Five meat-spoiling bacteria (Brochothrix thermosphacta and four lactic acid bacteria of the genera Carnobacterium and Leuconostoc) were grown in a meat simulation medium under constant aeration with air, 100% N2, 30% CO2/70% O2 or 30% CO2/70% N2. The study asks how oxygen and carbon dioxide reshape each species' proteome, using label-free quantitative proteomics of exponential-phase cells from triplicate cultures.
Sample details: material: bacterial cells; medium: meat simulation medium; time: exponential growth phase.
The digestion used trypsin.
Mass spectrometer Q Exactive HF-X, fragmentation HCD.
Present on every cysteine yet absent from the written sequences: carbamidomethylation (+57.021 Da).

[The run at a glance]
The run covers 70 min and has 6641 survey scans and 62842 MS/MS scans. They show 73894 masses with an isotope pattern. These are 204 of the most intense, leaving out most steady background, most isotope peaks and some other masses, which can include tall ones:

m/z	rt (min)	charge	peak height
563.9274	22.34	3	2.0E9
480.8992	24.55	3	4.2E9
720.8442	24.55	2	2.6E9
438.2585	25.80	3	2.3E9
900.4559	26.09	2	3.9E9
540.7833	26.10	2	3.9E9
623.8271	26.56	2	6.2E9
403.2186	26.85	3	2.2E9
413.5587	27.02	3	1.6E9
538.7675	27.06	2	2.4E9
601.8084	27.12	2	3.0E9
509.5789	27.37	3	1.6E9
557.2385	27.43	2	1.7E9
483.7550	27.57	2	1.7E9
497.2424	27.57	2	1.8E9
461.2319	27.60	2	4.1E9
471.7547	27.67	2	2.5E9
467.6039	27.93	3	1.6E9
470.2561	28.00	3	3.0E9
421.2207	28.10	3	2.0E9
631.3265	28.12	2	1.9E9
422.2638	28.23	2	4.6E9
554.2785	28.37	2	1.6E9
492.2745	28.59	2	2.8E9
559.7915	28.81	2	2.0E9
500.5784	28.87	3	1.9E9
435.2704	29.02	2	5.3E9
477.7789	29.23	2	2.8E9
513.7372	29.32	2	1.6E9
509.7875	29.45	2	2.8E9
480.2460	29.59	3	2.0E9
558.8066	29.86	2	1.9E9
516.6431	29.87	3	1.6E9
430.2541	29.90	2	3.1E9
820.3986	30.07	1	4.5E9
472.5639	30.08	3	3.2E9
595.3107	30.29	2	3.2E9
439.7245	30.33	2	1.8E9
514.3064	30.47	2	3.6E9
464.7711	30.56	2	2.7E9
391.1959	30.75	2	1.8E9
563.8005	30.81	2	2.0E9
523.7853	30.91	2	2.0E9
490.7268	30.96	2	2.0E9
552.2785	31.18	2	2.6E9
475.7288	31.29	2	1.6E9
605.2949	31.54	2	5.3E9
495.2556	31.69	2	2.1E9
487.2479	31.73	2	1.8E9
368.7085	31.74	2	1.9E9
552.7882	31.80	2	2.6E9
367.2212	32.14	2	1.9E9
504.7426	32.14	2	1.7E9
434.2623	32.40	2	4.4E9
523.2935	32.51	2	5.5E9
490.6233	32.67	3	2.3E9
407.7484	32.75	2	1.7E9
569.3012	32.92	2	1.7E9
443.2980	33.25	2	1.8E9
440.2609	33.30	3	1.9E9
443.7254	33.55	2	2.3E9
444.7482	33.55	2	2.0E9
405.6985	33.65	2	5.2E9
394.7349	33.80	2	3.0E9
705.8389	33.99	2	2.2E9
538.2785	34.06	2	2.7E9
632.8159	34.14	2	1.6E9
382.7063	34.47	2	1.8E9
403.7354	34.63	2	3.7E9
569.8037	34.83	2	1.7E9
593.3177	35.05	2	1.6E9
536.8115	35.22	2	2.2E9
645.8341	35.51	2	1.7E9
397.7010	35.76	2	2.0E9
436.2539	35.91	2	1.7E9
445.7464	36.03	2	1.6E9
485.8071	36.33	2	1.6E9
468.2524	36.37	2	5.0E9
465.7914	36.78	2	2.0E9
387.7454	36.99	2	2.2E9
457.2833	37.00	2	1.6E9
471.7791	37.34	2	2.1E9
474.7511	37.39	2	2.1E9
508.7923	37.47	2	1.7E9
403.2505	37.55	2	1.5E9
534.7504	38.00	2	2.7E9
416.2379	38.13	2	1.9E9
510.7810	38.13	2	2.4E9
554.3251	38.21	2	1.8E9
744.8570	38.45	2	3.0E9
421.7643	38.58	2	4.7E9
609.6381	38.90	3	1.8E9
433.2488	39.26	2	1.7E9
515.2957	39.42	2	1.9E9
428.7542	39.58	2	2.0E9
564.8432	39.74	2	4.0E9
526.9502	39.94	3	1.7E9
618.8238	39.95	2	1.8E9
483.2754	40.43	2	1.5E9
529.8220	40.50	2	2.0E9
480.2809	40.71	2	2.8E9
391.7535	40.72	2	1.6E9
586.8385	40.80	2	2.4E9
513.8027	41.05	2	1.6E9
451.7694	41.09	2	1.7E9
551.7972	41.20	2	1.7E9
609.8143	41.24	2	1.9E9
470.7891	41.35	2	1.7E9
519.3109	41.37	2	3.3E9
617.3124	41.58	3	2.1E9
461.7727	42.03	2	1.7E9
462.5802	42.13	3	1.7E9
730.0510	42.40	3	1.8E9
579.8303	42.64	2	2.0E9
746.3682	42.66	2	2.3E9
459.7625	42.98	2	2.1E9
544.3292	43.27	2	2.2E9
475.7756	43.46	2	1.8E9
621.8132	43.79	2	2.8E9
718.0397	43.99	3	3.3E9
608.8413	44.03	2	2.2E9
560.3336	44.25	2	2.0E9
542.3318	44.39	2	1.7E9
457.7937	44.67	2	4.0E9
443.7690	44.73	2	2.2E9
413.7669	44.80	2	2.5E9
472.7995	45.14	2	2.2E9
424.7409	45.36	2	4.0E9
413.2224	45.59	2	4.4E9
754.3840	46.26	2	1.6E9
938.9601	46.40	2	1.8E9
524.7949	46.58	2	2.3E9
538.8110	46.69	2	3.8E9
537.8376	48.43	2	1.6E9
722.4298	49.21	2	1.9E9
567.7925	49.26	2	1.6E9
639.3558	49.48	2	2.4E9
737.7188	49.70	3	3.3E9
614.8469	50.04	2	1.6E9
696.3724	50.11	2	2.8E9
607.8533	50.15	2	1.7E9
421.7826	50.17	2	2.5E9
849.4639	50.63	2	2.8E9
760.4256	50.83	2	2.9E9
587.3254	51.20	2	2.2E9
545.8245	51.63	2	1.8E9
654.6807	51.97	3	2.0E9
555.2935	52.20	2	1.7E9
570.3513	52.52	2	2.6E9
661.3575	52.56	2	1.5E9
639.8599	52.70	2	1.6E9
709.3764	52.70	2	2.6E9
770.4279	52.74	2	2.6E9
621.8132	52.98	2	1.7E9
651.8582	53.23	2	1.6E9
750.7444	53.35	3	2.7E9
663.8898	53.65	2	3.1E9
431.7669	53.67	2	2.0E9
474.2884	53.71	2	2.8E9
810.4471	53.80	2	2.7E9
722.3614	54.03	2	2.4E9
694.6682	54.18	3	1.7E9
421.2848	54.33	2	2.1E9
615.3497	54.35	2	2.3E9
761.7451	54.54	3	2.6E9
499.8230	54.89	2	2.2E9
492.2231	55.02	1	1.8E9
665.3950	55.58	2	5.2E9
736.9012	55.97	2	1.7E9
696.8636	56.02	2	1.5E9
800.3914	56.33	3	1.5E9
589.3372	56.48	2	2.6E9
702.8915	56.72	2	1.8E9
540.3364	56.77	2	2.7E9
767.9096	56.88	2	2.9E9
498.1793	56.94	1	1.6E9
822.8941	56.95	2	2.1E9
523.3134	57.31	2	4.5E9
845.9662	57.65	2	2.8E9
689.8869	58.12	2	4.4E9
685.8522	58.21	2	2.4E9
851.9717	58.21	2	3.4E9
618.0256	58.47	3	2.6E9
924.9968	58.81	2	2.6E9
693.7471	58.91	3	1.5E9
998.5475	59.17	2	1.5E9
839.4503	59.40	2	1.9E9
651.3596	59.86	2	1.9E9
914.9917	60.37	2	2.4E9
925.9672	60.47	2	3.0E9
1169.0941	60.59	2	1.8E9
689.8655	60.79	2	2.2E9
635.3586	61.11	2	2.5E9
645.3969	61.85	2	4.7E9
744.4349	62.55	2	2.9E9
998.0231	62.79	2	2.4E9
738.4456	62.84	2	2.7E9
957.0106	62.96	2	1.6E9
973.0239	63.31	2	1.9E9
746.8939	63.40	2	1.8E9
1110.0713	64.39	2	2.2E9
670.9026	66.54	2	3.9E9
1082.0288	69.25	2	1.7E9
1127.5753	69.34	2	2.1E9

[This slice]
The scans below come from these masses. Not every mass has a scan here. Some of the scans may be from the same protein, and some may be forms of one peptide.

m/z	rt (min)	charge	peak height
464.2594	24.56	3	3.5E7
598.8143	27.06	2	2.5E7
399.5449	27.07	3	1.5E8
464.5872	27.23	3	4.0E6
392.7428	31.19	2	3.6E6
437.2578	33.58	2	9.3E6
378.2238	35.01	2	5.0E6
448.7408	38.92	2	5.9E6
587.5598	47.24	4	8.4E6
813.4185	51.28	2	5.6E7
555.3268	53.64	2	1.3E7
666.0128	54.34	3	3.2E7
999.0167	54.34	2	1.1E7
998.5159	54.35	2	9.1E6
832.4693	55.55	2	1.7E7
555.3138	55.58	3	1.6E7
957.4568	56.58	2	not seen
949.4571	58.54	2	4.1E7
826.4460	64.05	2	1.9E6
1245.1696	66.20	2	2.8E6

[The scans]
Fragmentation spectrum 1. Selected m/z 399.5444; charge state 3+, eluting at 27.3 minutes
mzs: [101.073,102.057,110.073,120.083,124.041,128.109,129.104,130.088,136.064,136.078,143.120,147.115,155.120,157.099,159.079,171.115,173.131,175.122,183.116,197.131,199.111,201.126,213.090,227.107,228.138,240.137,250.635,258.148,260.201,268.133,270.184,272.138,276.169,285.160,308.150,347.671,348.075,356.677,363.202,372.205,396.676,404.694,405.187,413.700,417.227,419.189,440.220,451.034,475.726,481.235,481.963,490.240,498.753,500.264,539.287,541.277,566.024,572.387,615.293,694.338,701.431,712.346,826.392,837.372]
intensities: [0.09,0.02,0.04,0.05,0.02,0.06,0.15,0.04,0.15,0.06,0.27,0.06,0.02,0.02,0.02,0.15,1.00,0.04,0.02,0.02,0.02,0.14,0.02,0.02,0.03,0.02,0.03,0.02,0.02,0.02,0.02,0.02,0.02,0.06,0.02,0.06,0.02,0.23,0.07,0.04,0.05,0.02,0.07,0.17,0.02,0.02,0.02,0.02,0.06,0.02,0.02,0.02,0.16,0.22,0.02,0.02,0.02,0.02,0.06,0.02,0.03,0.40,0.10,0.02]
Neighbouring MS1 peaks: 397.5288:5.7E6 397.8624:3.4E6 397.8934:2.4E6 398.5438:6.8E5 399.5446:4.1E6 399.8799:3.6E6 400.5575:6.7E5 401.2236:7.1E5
Peak labels:
175.122  y1
276.169  y2
363.202  y3
500.264  y4
250.635  y4++
615.293  y5
308.150  y5++
712.346  y6
356.677  y6++
826.392  y7
413.700  y7++
498.753  y9++
201.126  b2
258.148  b3
694.338  y6-H2O
347.671  y6-H2O++
404.694  y7-H2O++
405.187  y7-NH3++
490.240  y9-NH3++
539.287  y10-H2O++
183.116  b2-H2O
240.137  b3-H2O
173.131  a2
129.104  int VG-CO
143.120  int GL-CO
157.099  int VG
171.115  int GL
213.090  int PD
228.138  int LN
270.184  int VGL
285.160  int GLN
440.220  int LNPD
110.073  immonium H
Best match: TVGLNPDHSTR
Estimated probability: 0.99
Protein: ATP-binding cassette domain-containing protein (RAK27_07300, A0AAW9JS76)

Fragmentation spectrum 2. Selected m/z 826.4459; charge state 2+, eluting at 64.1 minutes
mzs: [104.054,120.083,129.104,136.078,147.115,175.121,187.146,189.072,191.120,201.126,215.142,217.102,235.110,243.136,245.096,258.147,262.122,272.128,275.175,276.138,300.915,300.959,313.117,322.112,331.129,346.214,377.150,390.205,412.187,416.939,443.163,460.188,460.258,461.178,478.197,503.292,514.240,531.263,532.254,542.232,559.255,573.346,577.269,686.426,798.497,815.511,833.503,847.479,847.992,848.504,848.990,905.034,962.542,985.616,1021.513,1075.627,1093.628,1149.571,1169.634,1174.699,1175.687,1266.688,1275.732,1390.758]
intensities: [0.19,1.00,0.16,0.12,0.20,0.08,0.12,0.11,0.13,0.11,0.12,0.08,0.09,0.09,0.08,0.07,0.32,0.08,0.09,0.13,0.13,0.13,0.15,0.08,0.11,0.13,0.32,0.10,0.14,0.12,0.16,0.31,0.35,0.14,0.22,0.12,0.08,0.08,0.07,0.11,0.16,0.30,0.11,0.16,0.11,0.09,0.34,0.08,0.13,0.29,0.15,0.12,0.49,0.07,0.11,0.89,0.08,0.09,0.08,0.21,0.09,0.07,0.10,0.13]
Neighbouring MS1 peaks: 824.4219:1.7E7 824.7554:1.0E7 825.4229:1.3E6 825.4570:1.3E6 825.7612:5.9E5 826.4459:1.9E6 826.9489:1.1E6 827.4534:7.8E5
Peak labels:
147.115  y1
275.175  y2
346.214  y3
460.258  y4
573.346  y5
686.426  y6
833.503  y7
962.542  y8
1075.627  y9
1174.699  y10
262.122  b2
377.150  b3
478.197  b4
577.269  b5
129.104  y1-H2O
258.147  y2-NH3
245.096  b2-NH3
460.188  b4-H2O
559.255  b5-H2O
201.126  int TV
215.142  int IE-CO
243.136  int IE
313.117  int NDT-H2O
331.129  int NDT
390.205  int IEF
503.292  int IEFL
120.083  immonium F
Best match: FNDTVIEFLINAQK
Estimated probability: 0.99
Protein: Uncharacterized protein (RAK27_11035, A0AAW9K4S9)

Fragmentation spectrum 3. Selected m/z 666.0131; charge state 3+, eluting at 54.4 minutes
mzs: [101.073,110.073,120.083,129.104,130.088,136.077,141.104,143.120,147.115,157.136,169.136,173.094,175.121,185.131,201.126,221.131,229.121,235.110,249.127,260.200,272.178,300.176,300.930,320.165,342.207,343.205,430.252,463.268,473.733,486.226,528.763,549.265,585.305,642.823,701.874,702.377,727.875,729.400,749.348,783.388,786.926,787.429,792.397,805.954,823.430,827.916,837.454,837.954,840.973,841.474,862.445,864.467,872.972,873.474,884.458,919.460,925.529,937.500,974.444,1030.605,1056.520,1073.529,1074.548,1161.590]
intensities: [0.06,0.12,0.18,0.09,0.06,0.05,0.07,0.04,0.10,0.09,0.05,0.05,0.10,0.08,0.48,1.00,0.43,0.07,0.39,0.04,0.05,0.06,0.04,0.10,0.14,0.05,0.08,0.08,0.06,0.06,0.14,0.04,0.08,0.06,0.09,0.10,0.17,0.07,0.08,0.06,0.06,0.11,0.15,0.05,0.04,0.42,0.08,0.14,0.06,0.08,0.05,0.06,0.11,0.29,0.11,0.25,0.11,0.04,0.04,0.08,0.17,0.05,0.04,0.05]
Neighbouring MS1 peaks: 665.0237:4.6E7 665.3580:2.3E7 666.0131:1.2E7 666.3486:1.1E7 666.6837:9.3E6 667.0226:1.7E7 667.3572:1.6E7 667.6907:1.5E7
Peak labels:
175.121  y1
549.265  y5
749.348  y7
862.445  y8
919.460  y9
1056.520  y10
528.763  y10++
585.305  y11++
642.823  y12++
727.875  y14++
792.397  y15++
827.916  y16++
884.458  y17++
229.121  b2
342.207  b3
783.388  y15-H2O++
201.126  a2
110.073  immonium H
Best match: DLIAEGIDIHGLAESTADR
Estimated probability: 0.99
Protein: ATP-binding cassette domain-containing protein (RAK27_07300, A0AAW9JS76)

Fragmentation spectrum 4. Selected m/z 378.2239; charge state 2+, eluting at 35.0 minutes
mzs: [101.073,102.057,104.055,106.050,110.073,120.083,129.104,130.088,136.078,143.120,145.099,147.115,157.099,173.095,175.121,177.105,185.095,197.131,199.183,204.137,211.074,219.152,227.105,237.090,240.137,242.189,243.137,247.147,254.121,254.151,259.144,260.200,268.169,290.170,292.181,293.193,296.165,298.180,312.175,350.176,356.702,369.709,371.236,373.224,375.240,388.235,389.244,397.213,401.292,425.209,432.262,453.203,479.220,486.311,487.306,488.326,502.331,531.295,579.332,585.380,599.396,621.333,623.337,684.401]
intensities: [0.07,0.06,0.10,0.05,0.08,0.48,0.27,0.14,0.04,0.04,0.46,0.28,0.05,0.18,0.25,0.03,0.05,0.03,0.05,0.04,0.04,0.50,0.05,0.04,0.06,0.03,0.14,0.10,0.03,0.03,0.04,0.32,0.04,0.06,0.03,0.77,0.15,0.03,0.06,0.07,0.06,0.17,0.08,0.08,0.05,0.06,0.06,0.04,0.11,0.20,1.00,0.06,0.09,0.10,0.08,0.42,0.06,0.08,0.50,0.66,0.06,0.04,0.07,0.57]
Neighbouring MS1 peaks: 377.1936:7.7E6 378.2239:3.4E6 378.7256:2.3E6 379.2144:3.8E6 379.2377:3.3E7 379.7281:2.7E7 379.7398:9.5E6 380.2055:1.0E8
Peak labels:
147.115  y1
260.200  y2
296.165  b3
425.209  b4
130.088  y1-NH3
479.220  b5-NH3
268.169  a3
369.709  precursor-NH3++
Best match: [Gln->pyro-Glu]-QAIEALK
Estimated probability: 0.90
Protein: NUDIX domain-containing protein (RAK27_00510, A0AAW9JNG5)

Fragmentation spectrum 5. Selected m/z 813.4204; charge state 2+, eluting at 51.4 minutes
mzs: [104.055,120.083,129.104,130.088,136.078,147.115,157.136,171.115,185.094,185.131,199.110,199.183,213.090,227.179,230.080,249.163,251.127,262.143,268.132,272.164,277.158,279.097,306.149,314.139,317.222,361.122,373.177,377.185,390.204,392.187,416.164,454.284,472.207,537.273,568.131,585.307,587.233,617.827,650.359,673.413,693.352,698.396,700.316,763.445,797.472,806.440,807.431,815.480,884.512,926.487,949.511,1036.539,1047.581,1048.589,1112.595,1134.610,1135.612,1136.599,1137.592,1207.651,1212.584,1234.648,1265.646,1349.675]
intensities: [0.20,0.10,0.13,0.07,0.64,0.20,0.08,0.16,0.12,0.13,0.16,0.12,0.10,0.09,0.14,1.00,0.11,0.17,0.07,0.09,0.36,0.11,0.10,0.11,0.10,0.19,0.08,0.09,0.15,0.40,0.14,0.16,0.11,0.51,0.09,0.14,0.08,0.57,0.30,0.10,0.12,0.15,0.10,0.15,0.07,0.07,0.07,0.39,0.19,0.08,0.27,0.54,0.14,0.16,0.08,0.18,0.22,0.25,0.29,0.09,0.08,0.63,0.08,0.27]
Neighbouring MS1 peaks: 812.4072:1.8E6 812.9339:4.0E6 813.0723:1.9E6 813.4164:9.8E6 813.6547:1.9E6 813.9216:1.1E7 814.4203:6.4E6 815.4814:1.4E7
Peak labels:
147.115  y1
262.143  y2
390.204  y3
537.273  y4
650.359  y5
763.445  y6
949.511  y8
1036.539  y9
1137.592  y10
1234.648  y11
617.827  y11++
1349.675  y12
277.158  b2
392.187  b3
129.104  y1-H2O
130.088  y1-NH3
373.177  y3-NH3
249.163  a2
171.115  int PT-CO
185.094  int DP-CO
199.110  int PT
199.183  int II-CO
213.090  int DP
227.179  int II
314.139  int DPT
472.207  int PTSGE
120.083  immonium F
136.078  immonium Y
Best match: LYDPTSGEIIFQDK
Estimated probability: 0.99
Protein: ATP-binding cassette domain-containing protein (RAK27_07300, A0AAW9JS76)

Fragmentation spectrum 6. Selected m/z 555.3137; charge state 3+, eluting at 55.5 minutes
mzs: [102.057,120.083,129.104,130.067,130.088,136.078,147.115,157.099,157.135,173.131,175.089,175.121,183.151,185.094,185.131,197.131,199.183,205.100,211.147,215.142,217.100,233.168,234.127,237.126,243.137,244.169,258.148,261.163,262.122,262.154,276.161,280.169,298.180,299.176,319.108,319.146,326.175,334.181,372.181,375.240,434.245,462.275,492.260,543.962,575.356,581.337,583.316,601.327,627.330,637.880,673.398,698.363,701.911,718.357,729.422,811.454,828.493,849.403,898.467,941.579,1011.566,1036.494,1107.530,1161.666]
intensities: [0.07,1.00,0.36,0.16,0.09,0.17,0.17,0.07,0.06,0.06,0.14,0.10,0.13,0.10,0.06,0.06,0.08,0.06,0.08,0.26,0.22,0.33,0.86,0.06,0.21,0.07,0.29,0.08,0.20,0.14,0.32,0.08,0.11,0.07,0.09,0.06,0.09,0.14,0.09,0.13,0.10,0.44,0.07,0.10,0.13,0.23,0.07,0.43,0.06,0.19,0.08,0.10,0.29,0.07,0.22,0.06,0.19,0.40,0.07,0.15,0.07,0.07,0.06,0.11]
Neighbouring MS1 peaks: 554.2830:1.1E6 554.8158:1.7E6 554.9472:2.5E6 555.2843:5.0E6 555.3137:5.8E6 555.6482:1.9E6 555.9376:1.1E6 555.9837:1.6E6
Peak labels:
147.115  y1
276.161  y2
601.327  y5
729.422  y6
828.493  y7
941.579  y8
1161.666  y10
581.337  y10++
637.880  y11++
673.398  y12++
701.911  y13++
262.122  b2
319.146  b3
129.104  y1-H2O
130.088  y1-NH3
258.148  y2-H2O
583.316  y5-H2O
234.127  a2
157.135  int AL-CO
183.151  int PL-CO
185.131  int AL
205.100  int FG
211.147  int PL
299.176  int GALG
326.175  int PLD
334.181  int LGY
102.057  immonium E
120.083  immonium F
136.078  immonium Y
Best match: NFGALGYLVKPLDEK
Estimated probability: 0.99
Protein: ANTAR domain-containing response regulator (RAK27_04040, A0AAW9K3L4)

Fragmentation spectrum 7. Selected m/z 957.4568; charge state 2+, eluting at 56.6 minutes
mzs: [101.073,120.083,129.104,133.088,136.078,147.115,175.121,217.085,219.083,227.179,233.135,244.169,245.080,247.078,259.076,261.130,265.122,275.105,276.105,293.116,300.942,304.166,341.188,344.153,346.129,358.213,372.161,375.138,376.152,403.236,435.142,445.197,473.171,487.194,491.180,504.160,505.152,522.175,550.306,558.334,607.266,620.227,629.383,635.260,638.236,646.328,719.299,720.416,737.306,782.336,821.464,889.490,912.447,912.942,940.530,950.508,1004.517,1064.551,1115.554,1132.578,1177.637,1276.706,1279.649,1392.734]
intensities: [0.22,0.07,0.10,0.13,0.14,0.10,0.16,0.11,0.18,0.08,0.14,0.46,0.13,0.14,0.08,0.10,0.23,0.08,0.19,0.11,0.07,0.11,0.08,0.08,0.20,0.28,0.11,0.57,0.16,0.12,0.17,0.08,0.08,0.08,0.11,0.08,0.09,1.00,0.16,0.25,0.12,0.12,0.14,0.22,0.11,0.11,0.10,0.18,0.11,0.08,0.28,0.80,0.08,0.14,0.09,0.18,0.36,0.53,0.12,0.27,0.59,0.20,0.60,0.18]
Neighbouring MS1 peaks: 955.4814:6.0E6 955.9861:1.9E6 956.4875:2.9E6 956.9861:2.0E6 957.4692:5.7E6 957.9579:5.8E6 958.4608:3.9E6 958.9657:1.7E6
Peak labels:
147.115  y1
244.169  y2
358.213  y3
558.334  y5
889.490  y8
1004.517  y9
1132.578  y10
1279.649  y11
1392.734  y12
247.078  b2
375.138  b3
522.175  b4
635.260  b5
782.336  b6
129.104  y1-H2O
341.188  y3-NH3
1115.554  y10-NH3
504.160  b4-H2O
505.152  b4-NH3
219.083  a2
607.266  a5
233.135  int M[Oxidation]I-CO
261.130  int M[Oxidation]I
276.105  int QM[Oxidation]
646.328  int PYASLN
101.073  immonium Q
120.083  immonium F
136.078  immonium Y
Best match: DMQM[Oxidation]IFQDPYASLNPK
Estimated probability: 0.99
Protein: ATP-binding cassette domain-containing protein (RAK27_07300, A0AAW9JS76)

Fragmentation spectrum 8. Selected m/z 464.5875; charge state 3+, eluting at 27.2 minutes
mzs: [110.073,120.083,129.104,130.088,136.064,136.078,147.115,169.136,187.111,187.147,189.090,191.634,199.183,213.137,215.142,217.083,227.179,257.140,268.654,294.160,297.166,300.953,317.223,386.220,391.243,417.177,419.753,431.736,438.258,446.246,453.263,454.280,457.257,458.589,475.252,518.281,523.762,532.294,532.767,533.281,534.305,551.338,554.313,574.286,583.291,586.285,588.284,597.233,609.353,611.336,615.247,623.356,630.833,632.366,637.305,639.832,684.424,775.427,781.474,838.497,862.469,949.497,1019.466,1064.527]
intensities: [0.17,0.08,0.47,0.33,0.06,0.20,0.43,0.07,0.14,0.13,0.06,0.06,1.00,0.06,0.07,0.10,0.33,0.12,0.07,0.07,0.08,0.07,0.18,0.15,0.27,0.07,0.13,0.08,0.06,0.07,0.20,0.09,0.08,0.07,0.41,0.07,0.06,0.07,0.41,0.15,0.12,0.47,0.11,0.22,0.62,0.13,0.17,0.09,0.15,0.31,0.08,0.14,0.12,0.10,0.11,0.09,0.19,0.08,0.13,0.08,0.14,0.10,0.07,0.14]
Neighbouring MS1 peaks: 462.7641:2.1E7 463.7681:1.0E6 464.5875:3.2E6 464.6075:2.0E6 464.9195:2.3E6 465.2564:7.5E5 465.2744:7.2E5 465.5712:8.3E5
Peak labels:
147.115  y1
317.223  y3
454.280  y4
551.338  y5
775.427  y7
862.469  y8
431.736  y8++
949.497  y9
475.252  y9++
1064.527  y10
532.767  y10++
583.291  y11++
639.832  y12++
227.179  b2
129.104  y1-H2O
130.088  y1-NH3
534.305  y5-NH3
523.762  y10-H2O++
574.286  y11-H2O++
630.833  y12-H2O++
199.183  a2
187.147  int LT-CO
189.090  int TN[Deamidated]-CO
215.142  int LT
217.083  int TN[Deamidated]
110.073  immonium H
Best match: ILTN[Deamidated]SSSHPHGIK
Estimated probability: 0.99
Protein: YwbE family protein (RAK27_14870, A0AAW9KCY1)

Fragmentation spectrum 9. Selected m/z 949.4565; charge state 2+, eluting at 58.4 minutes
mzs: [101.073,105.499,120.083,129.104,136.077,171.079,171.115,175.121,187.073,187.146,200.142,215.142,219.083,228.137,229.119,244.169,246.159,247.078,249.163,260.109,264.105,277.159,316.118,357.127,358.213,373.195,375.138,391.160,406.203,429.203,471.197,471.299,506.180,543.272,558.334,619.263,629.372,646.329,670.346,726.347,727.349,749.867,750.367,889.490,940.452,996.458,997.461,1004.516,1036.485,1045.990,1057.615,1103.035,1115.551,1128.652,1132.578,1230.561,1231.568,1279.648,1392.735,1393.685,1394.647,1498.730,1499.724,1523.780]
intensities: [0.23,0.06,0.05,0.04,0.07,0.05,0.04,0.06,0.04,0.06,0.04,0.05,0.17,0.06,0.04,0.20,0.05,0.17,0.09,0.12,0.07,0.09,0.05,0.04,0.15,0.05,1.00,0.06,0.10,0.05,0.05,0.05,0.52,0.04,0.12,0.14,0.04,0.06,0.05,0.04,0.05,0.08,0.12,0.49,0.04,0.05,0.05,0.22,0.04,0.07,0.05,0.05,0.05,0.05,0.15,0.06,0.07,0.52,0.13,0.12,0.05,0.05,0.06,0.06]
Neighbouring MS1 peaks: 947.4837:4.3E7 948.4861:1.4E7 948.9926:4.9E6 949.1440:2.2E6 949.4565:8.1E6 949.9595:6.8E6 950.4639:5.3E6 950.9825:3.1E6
Against scan 7, the neutral mass is about 16.00 Da lighter. Recurring here: scan 7's y2, y3, y5, y8, y9, y10, y11 and y12. Moved by the same mass: scan 7's b4 to 506.180, b5 to 619.263.
Peak labels:
244.169  y2
358.213  y3
471.299  y4
558.334  y5
629.372  y6
889.490  y8
1004.516  y9
1132.578  y10
1279.648  y11
1392.735  y12
1523.780  y13
247.078  b2
375.138  b3
506.180  b4
619.263  b5
129.104  y1-H2O
1115.551  y10-NH3
357.127  b3-H2O
219.083  a2
940.452  precursor-H2O++
200.142  int LN-CO
228.137  int LN
260.109  int MQ
373.195  int QMI
646.329  int PYASLN
101.073  immonium Q
120.083  immonium F
136.077  immonium Y
Best match: DMQMIFQDPYASLNPK
Estimated probability: 0.99
Protein: ATP-binding cassette domain-containing protein (RAK27_07300, A0AAW9JS76)

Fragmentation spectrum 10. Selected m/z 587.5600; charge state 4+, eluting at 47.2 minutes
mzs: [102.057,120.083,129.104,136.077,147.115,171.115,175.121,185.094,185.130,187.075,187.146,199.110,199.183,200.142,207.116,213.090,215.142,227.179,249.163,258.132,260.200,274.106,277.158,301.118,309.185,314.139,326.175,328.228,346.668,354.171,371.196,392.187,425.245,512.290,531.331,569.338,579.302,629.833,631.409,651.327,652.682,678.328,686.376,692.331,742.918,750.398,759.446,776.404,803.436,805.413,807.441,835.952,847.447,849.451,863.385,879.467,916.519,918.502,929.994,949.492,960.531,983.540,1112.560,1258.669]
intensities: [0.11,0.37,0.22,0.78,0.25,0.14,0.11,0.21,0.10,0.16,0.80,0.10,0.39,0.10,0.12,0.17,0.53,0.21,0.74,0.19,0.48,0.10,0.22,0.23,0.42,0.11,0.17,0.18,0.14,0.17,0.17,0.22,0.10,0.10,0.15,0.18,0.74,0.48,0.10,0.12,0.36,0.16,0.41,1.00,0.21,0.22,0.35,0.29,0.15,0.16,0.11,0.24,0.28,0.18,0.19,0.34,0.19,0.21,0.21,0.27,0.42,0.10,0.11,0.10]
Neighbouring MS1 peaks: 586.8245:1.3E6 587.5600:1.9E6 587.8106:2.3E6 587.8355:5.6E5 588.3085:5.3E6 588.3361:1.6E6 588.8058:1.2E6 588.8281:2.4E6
Compared with scan 5, the neutral mass is about 721.38 Da heavier. Shared peaks include scan 5's b2, b3 and y1. Shifted by that mass: scan 5's y4 to 1258.669 (y10 here).
Peak labels:
147.115  y1
260.200  y2
512.290  y4
1258.669  y10
629.833  y10++
686.376  y11++
742.918  y12++
807.441  y13++
835.952  y14++
879.467  y15++
929.994  y16++
652.682  y17+++
277.158  b2
392.187  b3
863.385  b8
129.104  y1-H2O
249.163  a2
274.106  int SGE
314.139  int DPT
102.057  immonium E
120.083  immonium F
136.077  immonium Y
Best match: LYDPTSGEIIFQDKEVHDIK
Estimated probability: 0.99
Protein: ATP-binding cassette domain-containing protein (RAK27_07300, A0AAW9JS76)
Looks chimeric with: QEIIPSMMAR [z=2] - y1 175.121, b3 371.196, y6 692.331, y7 805.413, y8 918.502

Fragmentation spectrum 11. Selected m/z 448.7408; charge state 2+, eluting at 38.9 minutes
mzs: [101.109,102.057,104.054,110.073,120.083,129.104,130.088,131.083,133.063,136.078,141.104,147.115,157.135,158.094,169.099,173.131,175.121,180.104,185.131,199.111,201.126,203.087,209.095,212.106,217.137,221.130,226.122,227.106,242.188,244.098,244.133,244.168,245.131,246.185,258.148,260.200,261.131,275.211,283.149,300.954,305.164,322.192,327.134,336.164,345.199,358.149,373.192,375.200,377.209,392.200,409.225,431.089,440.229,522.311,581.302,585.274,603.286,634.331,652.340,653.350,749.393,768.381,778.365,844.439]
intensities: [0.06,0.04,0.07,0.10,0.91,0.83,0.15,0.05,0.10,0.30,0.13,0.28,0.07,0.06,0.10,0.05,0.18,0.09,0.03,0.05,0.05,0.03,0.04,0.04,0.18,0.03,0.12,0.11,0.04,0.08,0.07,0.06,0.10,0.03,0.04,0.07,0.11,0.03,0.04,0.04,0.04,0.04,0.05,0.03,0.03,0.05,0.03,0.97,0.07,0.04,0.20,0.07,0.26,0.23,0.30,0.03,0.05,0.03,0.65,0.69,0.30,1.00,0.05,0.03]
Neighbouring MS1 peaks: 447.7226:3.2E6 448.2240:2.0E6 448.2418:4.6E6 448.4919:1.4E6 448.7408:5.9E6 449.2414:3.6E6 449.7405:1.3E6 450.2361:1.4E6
Peak labels:
175.121  y1
322.192  y2
409.225  y3
522.311  y4
653.350  y5
768.381  y6
244.133  b2
158.094  y1-NH3
305.164  y2-NH3
392.200  y3-NH3
226.122  b2-H2O
227.106  b2-NH3
358.149  b3-NH3
101.109  a1
440.229  precursor-NH3++
173.131  int LS-CO
201.126  int LS
104.054  immonium M
120.083  immonium F
Best match: KDMLSFR
Estimated probability: 0.99
Protein: ATP-binding cassette domain-containing protein (RAK27_07300, A0AAW9JS76)
Looks chimeric with: FPAGFTEK [z=2] - y1 147.115, b2 245.131, b4 373.192, y3 377.209, y5 581.302, y6 652.340, y7 749.393

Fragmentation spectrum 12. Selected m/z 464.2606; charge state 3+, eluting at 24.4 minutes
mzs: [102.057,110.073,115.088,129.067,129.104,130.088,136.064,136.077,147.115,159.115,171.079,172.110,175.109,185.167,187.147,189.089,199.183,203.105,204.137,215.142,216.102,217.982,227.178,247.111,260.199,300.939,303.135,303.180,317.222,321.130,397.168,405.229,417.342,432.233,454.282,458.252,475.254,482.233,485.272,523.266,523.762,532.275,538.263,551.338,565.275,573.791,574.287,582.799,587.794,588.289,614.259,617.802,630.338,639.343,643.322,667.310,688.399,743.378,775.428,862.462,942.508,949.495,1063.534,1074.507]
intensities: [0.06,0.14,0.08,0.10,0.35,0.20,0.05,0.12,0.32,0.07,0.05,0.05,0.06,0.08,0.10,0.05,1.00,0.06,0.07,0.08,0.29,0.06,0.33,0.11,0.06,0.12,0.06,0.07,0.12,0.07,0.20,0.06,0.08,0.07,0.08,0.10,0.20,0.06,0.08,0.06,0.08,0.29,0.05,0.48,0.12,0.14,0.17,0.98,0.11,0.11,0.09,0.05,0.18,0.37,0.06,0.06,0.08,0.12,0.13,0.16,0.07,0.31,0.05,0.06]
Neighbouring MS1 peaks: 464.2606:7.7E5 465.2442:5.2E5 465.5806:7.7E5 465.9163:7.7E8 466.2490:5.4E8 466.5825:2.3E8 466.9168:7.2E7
Against scan 8, the neutral mass is about 0.98 Da lighter. Shared peaks include that scan's y1, y3, y4, y5, y7, y8, y9 and y9++. Moved by the same mass, divided by the ion's charge: scan 8's y10 to 1063.534, y10++ to 532.275, y11++ to 582.799, y12++ to 639.343.
Peak labels:
147.115  y1
260.199  y2
317.222  y3
159.115  y3++
454.282  y4
551.338  y5
688.399  y6
775.428  y7
862.462  y8
949.495  y9
475.254  y9++
1063.534  y10
532.275  y10++
582.799  y11++
639.343  y12++
227.178  b2
129.104  y1-H2O
130.088  y1-NH3
523.266  y10-H2O++
523.762  y10-NH3++
573.791  y11-H2O++
574.287  y11-NH3++
630.338  y12-H2O++
199.183  a2
458.252  precursor-H2O+++
187.147  int LT-CO
215.142  int LT
216.102  int TN
303.135  int TNS
405.229  int PHGI
110.073  immonium H
Best match: ILTNSSSHPHGIK
Estimated probability: 0.99
Protein: YwbE family protein (RAK27_14870, A0AAW9KCY1)

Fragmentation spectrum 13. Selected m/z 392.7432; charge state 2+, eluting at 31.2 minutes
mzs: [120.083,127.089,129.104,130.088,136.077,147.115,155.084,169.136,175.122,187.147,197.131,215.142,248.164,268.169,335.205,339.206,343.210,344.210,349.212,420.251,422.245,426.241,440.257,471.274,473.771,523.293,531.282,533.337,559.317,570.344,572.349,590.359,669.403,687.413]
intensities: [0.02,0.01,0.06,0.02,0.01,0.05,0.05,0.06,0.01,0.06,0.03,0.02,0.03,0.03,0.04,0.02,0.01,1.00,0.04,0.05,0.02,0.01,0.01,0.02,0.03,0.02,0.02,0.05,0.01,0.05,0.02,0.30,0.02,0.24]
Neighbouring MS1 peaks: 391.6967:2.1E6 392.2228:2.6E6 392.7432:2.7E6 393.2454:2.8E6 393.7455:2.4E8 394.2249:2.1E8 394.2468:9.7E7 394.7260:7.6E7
Peak labels:
175.122  y1
570.344  y5
215.142  b2
440.257  b4
197.131  b2-H2O
422.245  b4-H2O
187.147  a2
Best match: TLPQAVR
Estimated probability: 0.90
Protein: Cell surface protein (MX635_13055, A0AAW8RCD7)

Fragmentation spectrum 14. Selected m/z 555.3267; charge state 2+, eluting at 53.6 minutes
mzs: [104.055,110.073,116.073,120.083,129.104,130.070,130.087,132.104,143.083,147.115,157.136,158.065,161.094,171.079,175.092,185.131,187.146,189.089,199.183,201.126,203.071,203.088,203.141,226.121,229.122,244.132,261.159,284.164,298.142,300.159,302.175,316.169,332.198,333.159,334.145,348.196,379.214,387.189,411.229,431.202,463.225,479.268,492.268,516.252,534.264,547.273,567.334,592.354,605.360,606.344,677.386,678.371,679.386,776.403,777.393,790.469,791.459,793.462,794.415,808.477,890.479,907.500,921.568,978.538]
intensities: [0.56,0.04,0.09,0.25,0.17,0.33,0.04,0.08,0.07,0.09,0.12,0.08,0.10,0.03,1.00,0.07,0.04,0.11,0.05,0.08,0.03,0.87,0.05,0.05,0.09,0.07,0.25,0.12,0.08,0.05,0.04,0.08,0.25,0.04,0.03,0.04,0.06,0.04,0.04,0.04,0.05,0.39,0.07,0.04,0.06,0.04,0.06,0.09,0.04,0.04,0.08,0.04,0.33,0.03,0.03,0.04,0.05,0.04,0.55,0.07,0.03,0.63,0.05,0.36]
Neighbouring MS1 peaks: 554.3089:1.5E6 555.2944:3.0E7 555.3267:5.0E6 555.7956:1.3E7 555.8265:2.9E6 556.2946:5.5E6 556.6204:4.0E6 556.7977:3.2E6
Peak labels: no assignments
Best match: no confident match

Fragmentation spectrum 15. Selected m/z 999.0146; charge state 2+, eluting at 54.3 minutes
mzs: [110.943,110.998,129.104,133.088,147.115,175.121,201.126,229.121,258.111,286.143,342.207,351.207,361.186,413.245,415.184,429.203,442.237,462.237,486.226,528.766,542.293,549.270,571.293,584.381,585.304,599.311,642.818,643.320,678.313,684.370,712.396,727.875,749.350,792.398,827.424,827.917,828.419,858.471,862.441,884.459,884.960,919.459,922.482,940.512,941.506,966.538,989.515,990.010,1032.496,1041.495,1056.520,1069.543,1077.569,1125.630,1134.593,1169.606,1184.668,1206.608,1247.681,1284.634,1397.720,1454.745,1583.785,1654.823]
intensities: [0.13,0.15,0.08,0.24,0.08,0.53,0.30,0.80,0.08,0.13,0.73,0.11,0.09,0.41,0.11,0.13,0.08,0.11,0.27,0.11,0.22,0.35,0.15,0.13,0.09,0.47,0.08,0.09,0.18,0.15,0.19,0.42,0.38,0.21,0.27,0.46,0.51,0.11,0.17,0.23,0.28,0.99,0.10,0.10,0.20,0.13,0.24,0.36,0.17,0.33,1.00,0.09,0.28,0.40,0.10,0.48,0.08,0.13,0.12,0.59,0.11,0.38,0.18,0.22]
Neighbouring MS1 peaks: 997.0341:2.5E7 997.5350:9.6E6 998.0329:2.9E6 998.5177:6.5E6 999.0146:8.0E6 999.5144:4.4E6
Peak labels:
175.121  y1
361.186  y3
462.237  y4
549.270  y5
678.313  y6
749.350  y7
862.441  y8
919.459  y9
1056.520  y10
528.766  y10++
1169.606  y11
585.304  y11++
1284.634  y12
642.818  y12++
1397.720  y13
1454.745  y14
727.875  y14++
1583.785  y15
792.398  y15++
1654.823  y16
827.917  y16++
884.459  y17++
229.121  b2
342.207  b3
413.245  b4
542.293  b5
599.311  b6
712.396  b7
827.424  b8
940.512  b9
1077.569  b10
1134.593  b11
1247.681  b12
201.126  a2
989.515  precursor-H2O++
990.010  precursor-NH3++
258.111  int AEG
286.143  int GID
643.320  y12++ isotope
828.419  y16++ isotope
884.960  y17++ isotope
Best match: DLIAEGIDIHGLAESTADR picked at isotope +1
Estimated probability: 0.99
Protein: ATP-binding cassette domain-containing protein (RAK27_07300, A0AAW9JS76)

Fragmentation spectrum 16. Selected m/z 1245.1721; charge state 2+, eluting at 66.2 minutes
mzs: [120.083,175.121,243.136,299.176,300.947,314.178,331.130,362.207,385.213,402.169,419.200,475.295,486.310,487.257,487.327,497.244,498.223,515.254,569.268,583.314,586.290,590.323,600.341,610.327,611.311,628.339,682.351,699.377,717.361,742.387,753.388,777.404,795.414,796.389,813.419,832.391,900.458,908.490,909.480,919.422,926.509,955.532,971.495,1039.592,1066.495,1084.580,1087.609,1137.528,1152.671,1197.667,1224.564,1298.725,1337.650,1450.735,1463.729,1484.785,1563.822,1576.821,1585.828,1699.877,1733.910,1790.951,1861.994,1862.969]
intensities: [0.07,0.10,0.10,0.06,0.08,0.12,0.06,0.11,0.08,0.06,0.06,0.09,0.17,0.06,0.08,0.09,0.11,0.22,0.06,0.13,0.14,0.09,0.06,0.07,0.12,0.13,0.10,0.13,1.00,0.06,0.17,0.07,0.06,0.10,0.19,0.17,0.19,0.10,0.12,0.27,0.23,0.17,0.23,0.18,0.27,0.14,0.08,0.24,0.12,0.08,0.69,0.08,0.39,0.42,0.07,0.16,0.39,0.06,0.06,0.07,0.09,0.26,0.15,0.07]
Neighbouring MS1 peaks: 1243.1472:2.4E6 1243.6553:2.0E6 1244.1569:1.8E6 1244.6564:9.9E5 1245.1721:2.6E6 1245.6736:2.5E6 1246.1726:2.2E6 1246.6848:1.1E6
Peak labels:
175.121  y1
717.361  y6
832.391  y7
919.422  y8
1066.495  y9
1137.528  y10
1224.564  y11
1337.650  y12
1450.735  y13
1563.822  y14
1790.951  y17
1861.994  y18
515.254  b5
628.339  b6
699.377  b7
813.419  b9
926.509  b10
1039.592  b11
1152.671  b12
497.244  b5-H2O
498.223  b5-NH3
610.327  b6-H2O
611.311  b6-NH3
682.351  b7-NH3
795.414  b9-H2O
796.389  b9-NH3
908.490  b10-H2O
909.480  b10-NH3
487.257  a5
600.341  a6
299.176  int NLA
331.130  int SEN
402.169  int ASEN
120.083  immonium F
Best match: IASENLAGGIILLSAFSDPTNTER
Estimated probability: 0.90
Protein: ANTAR domain-containing response regulator (RAK27_04040, A0AAW9K3L4)
Looks chimeric with: IEAAFEENTGETLLAFYDLGSAK [z=2] - b2 243.136, b3 314.178, y4 362.207, b4 385.213, y5 475.295, y6 590.323, y7 753.388, y8 900.458, y9 971.495, y10 1084.580, y11 1197.667, y14 1484.785, y15 1585.828, y16 1699.877

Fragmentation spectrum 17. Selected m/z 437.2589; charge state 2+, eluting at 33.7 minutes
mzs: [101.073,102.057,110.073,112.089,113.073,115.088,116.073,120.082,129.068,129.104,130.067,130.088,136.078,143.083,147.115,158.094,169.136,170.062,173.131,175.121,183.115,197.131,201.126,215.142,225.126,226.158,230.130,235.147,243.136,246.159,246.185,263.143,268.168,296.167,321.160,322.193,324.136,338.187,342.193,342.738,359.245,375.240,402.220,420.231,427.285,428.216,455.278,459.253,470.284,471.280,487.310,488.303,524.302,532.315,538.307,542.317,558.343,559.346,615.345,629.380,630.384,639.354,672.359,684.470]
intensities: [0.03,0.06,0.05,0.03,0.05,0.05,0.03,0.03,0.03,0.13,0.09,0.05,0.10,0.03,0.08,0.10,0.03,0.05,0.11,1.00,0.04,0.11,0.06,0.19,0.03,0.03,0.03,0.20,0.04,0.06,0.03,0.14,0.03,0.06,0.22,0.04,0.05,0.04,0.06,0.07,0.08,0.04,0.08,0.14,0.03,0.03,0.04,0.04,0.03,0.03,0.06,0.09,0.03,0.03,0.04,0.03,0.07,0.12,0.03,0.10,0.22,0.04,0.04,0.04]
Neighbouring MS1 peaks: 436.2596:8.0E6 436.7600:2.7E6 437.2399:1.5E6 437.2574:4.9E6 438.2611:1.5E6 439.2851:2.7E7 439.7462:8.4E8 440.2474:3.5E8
Peak labels: no assignments
Best match: no reliable match

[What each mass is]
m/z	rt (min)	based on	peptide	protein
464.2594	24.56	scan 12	ILTNSSSHPHGIK	YwbE family protein (A0AAW9KCY1)
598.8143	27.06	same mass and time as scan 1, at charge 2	TVGLNPDHSTR	ATP-binding cassette domain-containing protein (A0AAW9JS76)
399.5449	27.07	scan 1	TVGLNPDHSTR	ATP-binding cassette domain-containing protein (A0AAW9JS76)
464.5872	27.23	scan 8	ILTN[Deamidated]SSSHPHGIK	YwbE family protein (A0AAW9KCY1)
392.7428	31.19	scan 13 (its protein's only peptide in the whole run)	TLPQAVR	Cell surface protein (A0AAW8RCD7) (rests on one peptide)
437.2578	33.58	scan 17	unassigned	-
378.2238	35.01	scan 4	[Gln->pyro-Glu]-QAIEALK	NUDIX domain-containing protein (A0AAW9JNG5)
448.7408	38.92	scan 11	KDMLSFR	ATP-binding cassette domain-containing protein (A0AAW9JS76)
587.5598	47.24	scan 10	LYDPTSGEIIFQDKEVHDIK	ATP-binding cassette domain-containing protein (A0AAW9JS76)
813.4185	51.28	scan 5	LYDPTSGEIIFQDK	ATP-binding cassette domain-containing protein (A0AAW9JS76)
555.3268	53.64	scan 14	unassigned	-
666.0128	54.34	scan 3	DLIAEGIDIHGLAESTADR	ATP-binding cassette domain-containing protein (A0AAW9JS76)
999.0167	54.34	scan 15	DLIAEGIDIHGLAESTADR picked at isotope +1	ATP-binding cassette domain-containing protein (A0AAW9JS76)
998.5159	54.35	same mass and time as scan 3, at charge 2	DLIAEGIDIHGLAESTADR	ATP-binding cassette domain-containing protein (A0AAW9JS76)
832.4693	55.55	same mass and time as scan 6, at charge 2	NFGALGYLVKPLDEK	ANTAR domain-containing response regulator (A0AAW9K3L4)
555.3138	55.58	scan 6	NFGALGYLVKPLDEK	ANTAR domain-containing response regulator (A0AAW9K3L4)
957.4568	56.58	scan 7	DMQM[Oxidation]IFQDPYASLNPK	ATP-binding cassette domain-containing protein (A0AAW9JS76)
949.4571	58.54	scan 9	DMQMIFQDPYASLNPK	ATP-binding cassette domain-containing protein (A0AAW9JS76)
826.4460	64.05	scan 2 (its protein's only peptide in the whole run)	FNDTVIEFLINAQK	Uncharacterized protein (A0AAW9K4S9) (rests on one peptide)
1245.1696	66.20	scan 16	IASENLAGGIILLSAFSDPTNTER	ANTAR domain-containing response regulator (A0AAW9K3L4)

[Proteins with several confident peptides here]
- Scans 1, 3, 5, 7, 9, 10, 11 and 15: 6 peptides of ATP-binding cassette domain-containing protein (RAK27_07300, A0AAW9JS76). These scans cover residues 61-80, 83-89, 91-106, 111-129 and 139-149 of its 313 residues.
- Scans 6 and 16: 2 peptides of ANTAR domain-containing response regulator (RAK27_04040, A0AAW9K3L4). These scans cover residues 69-92 and 95-109 of its 190 residues.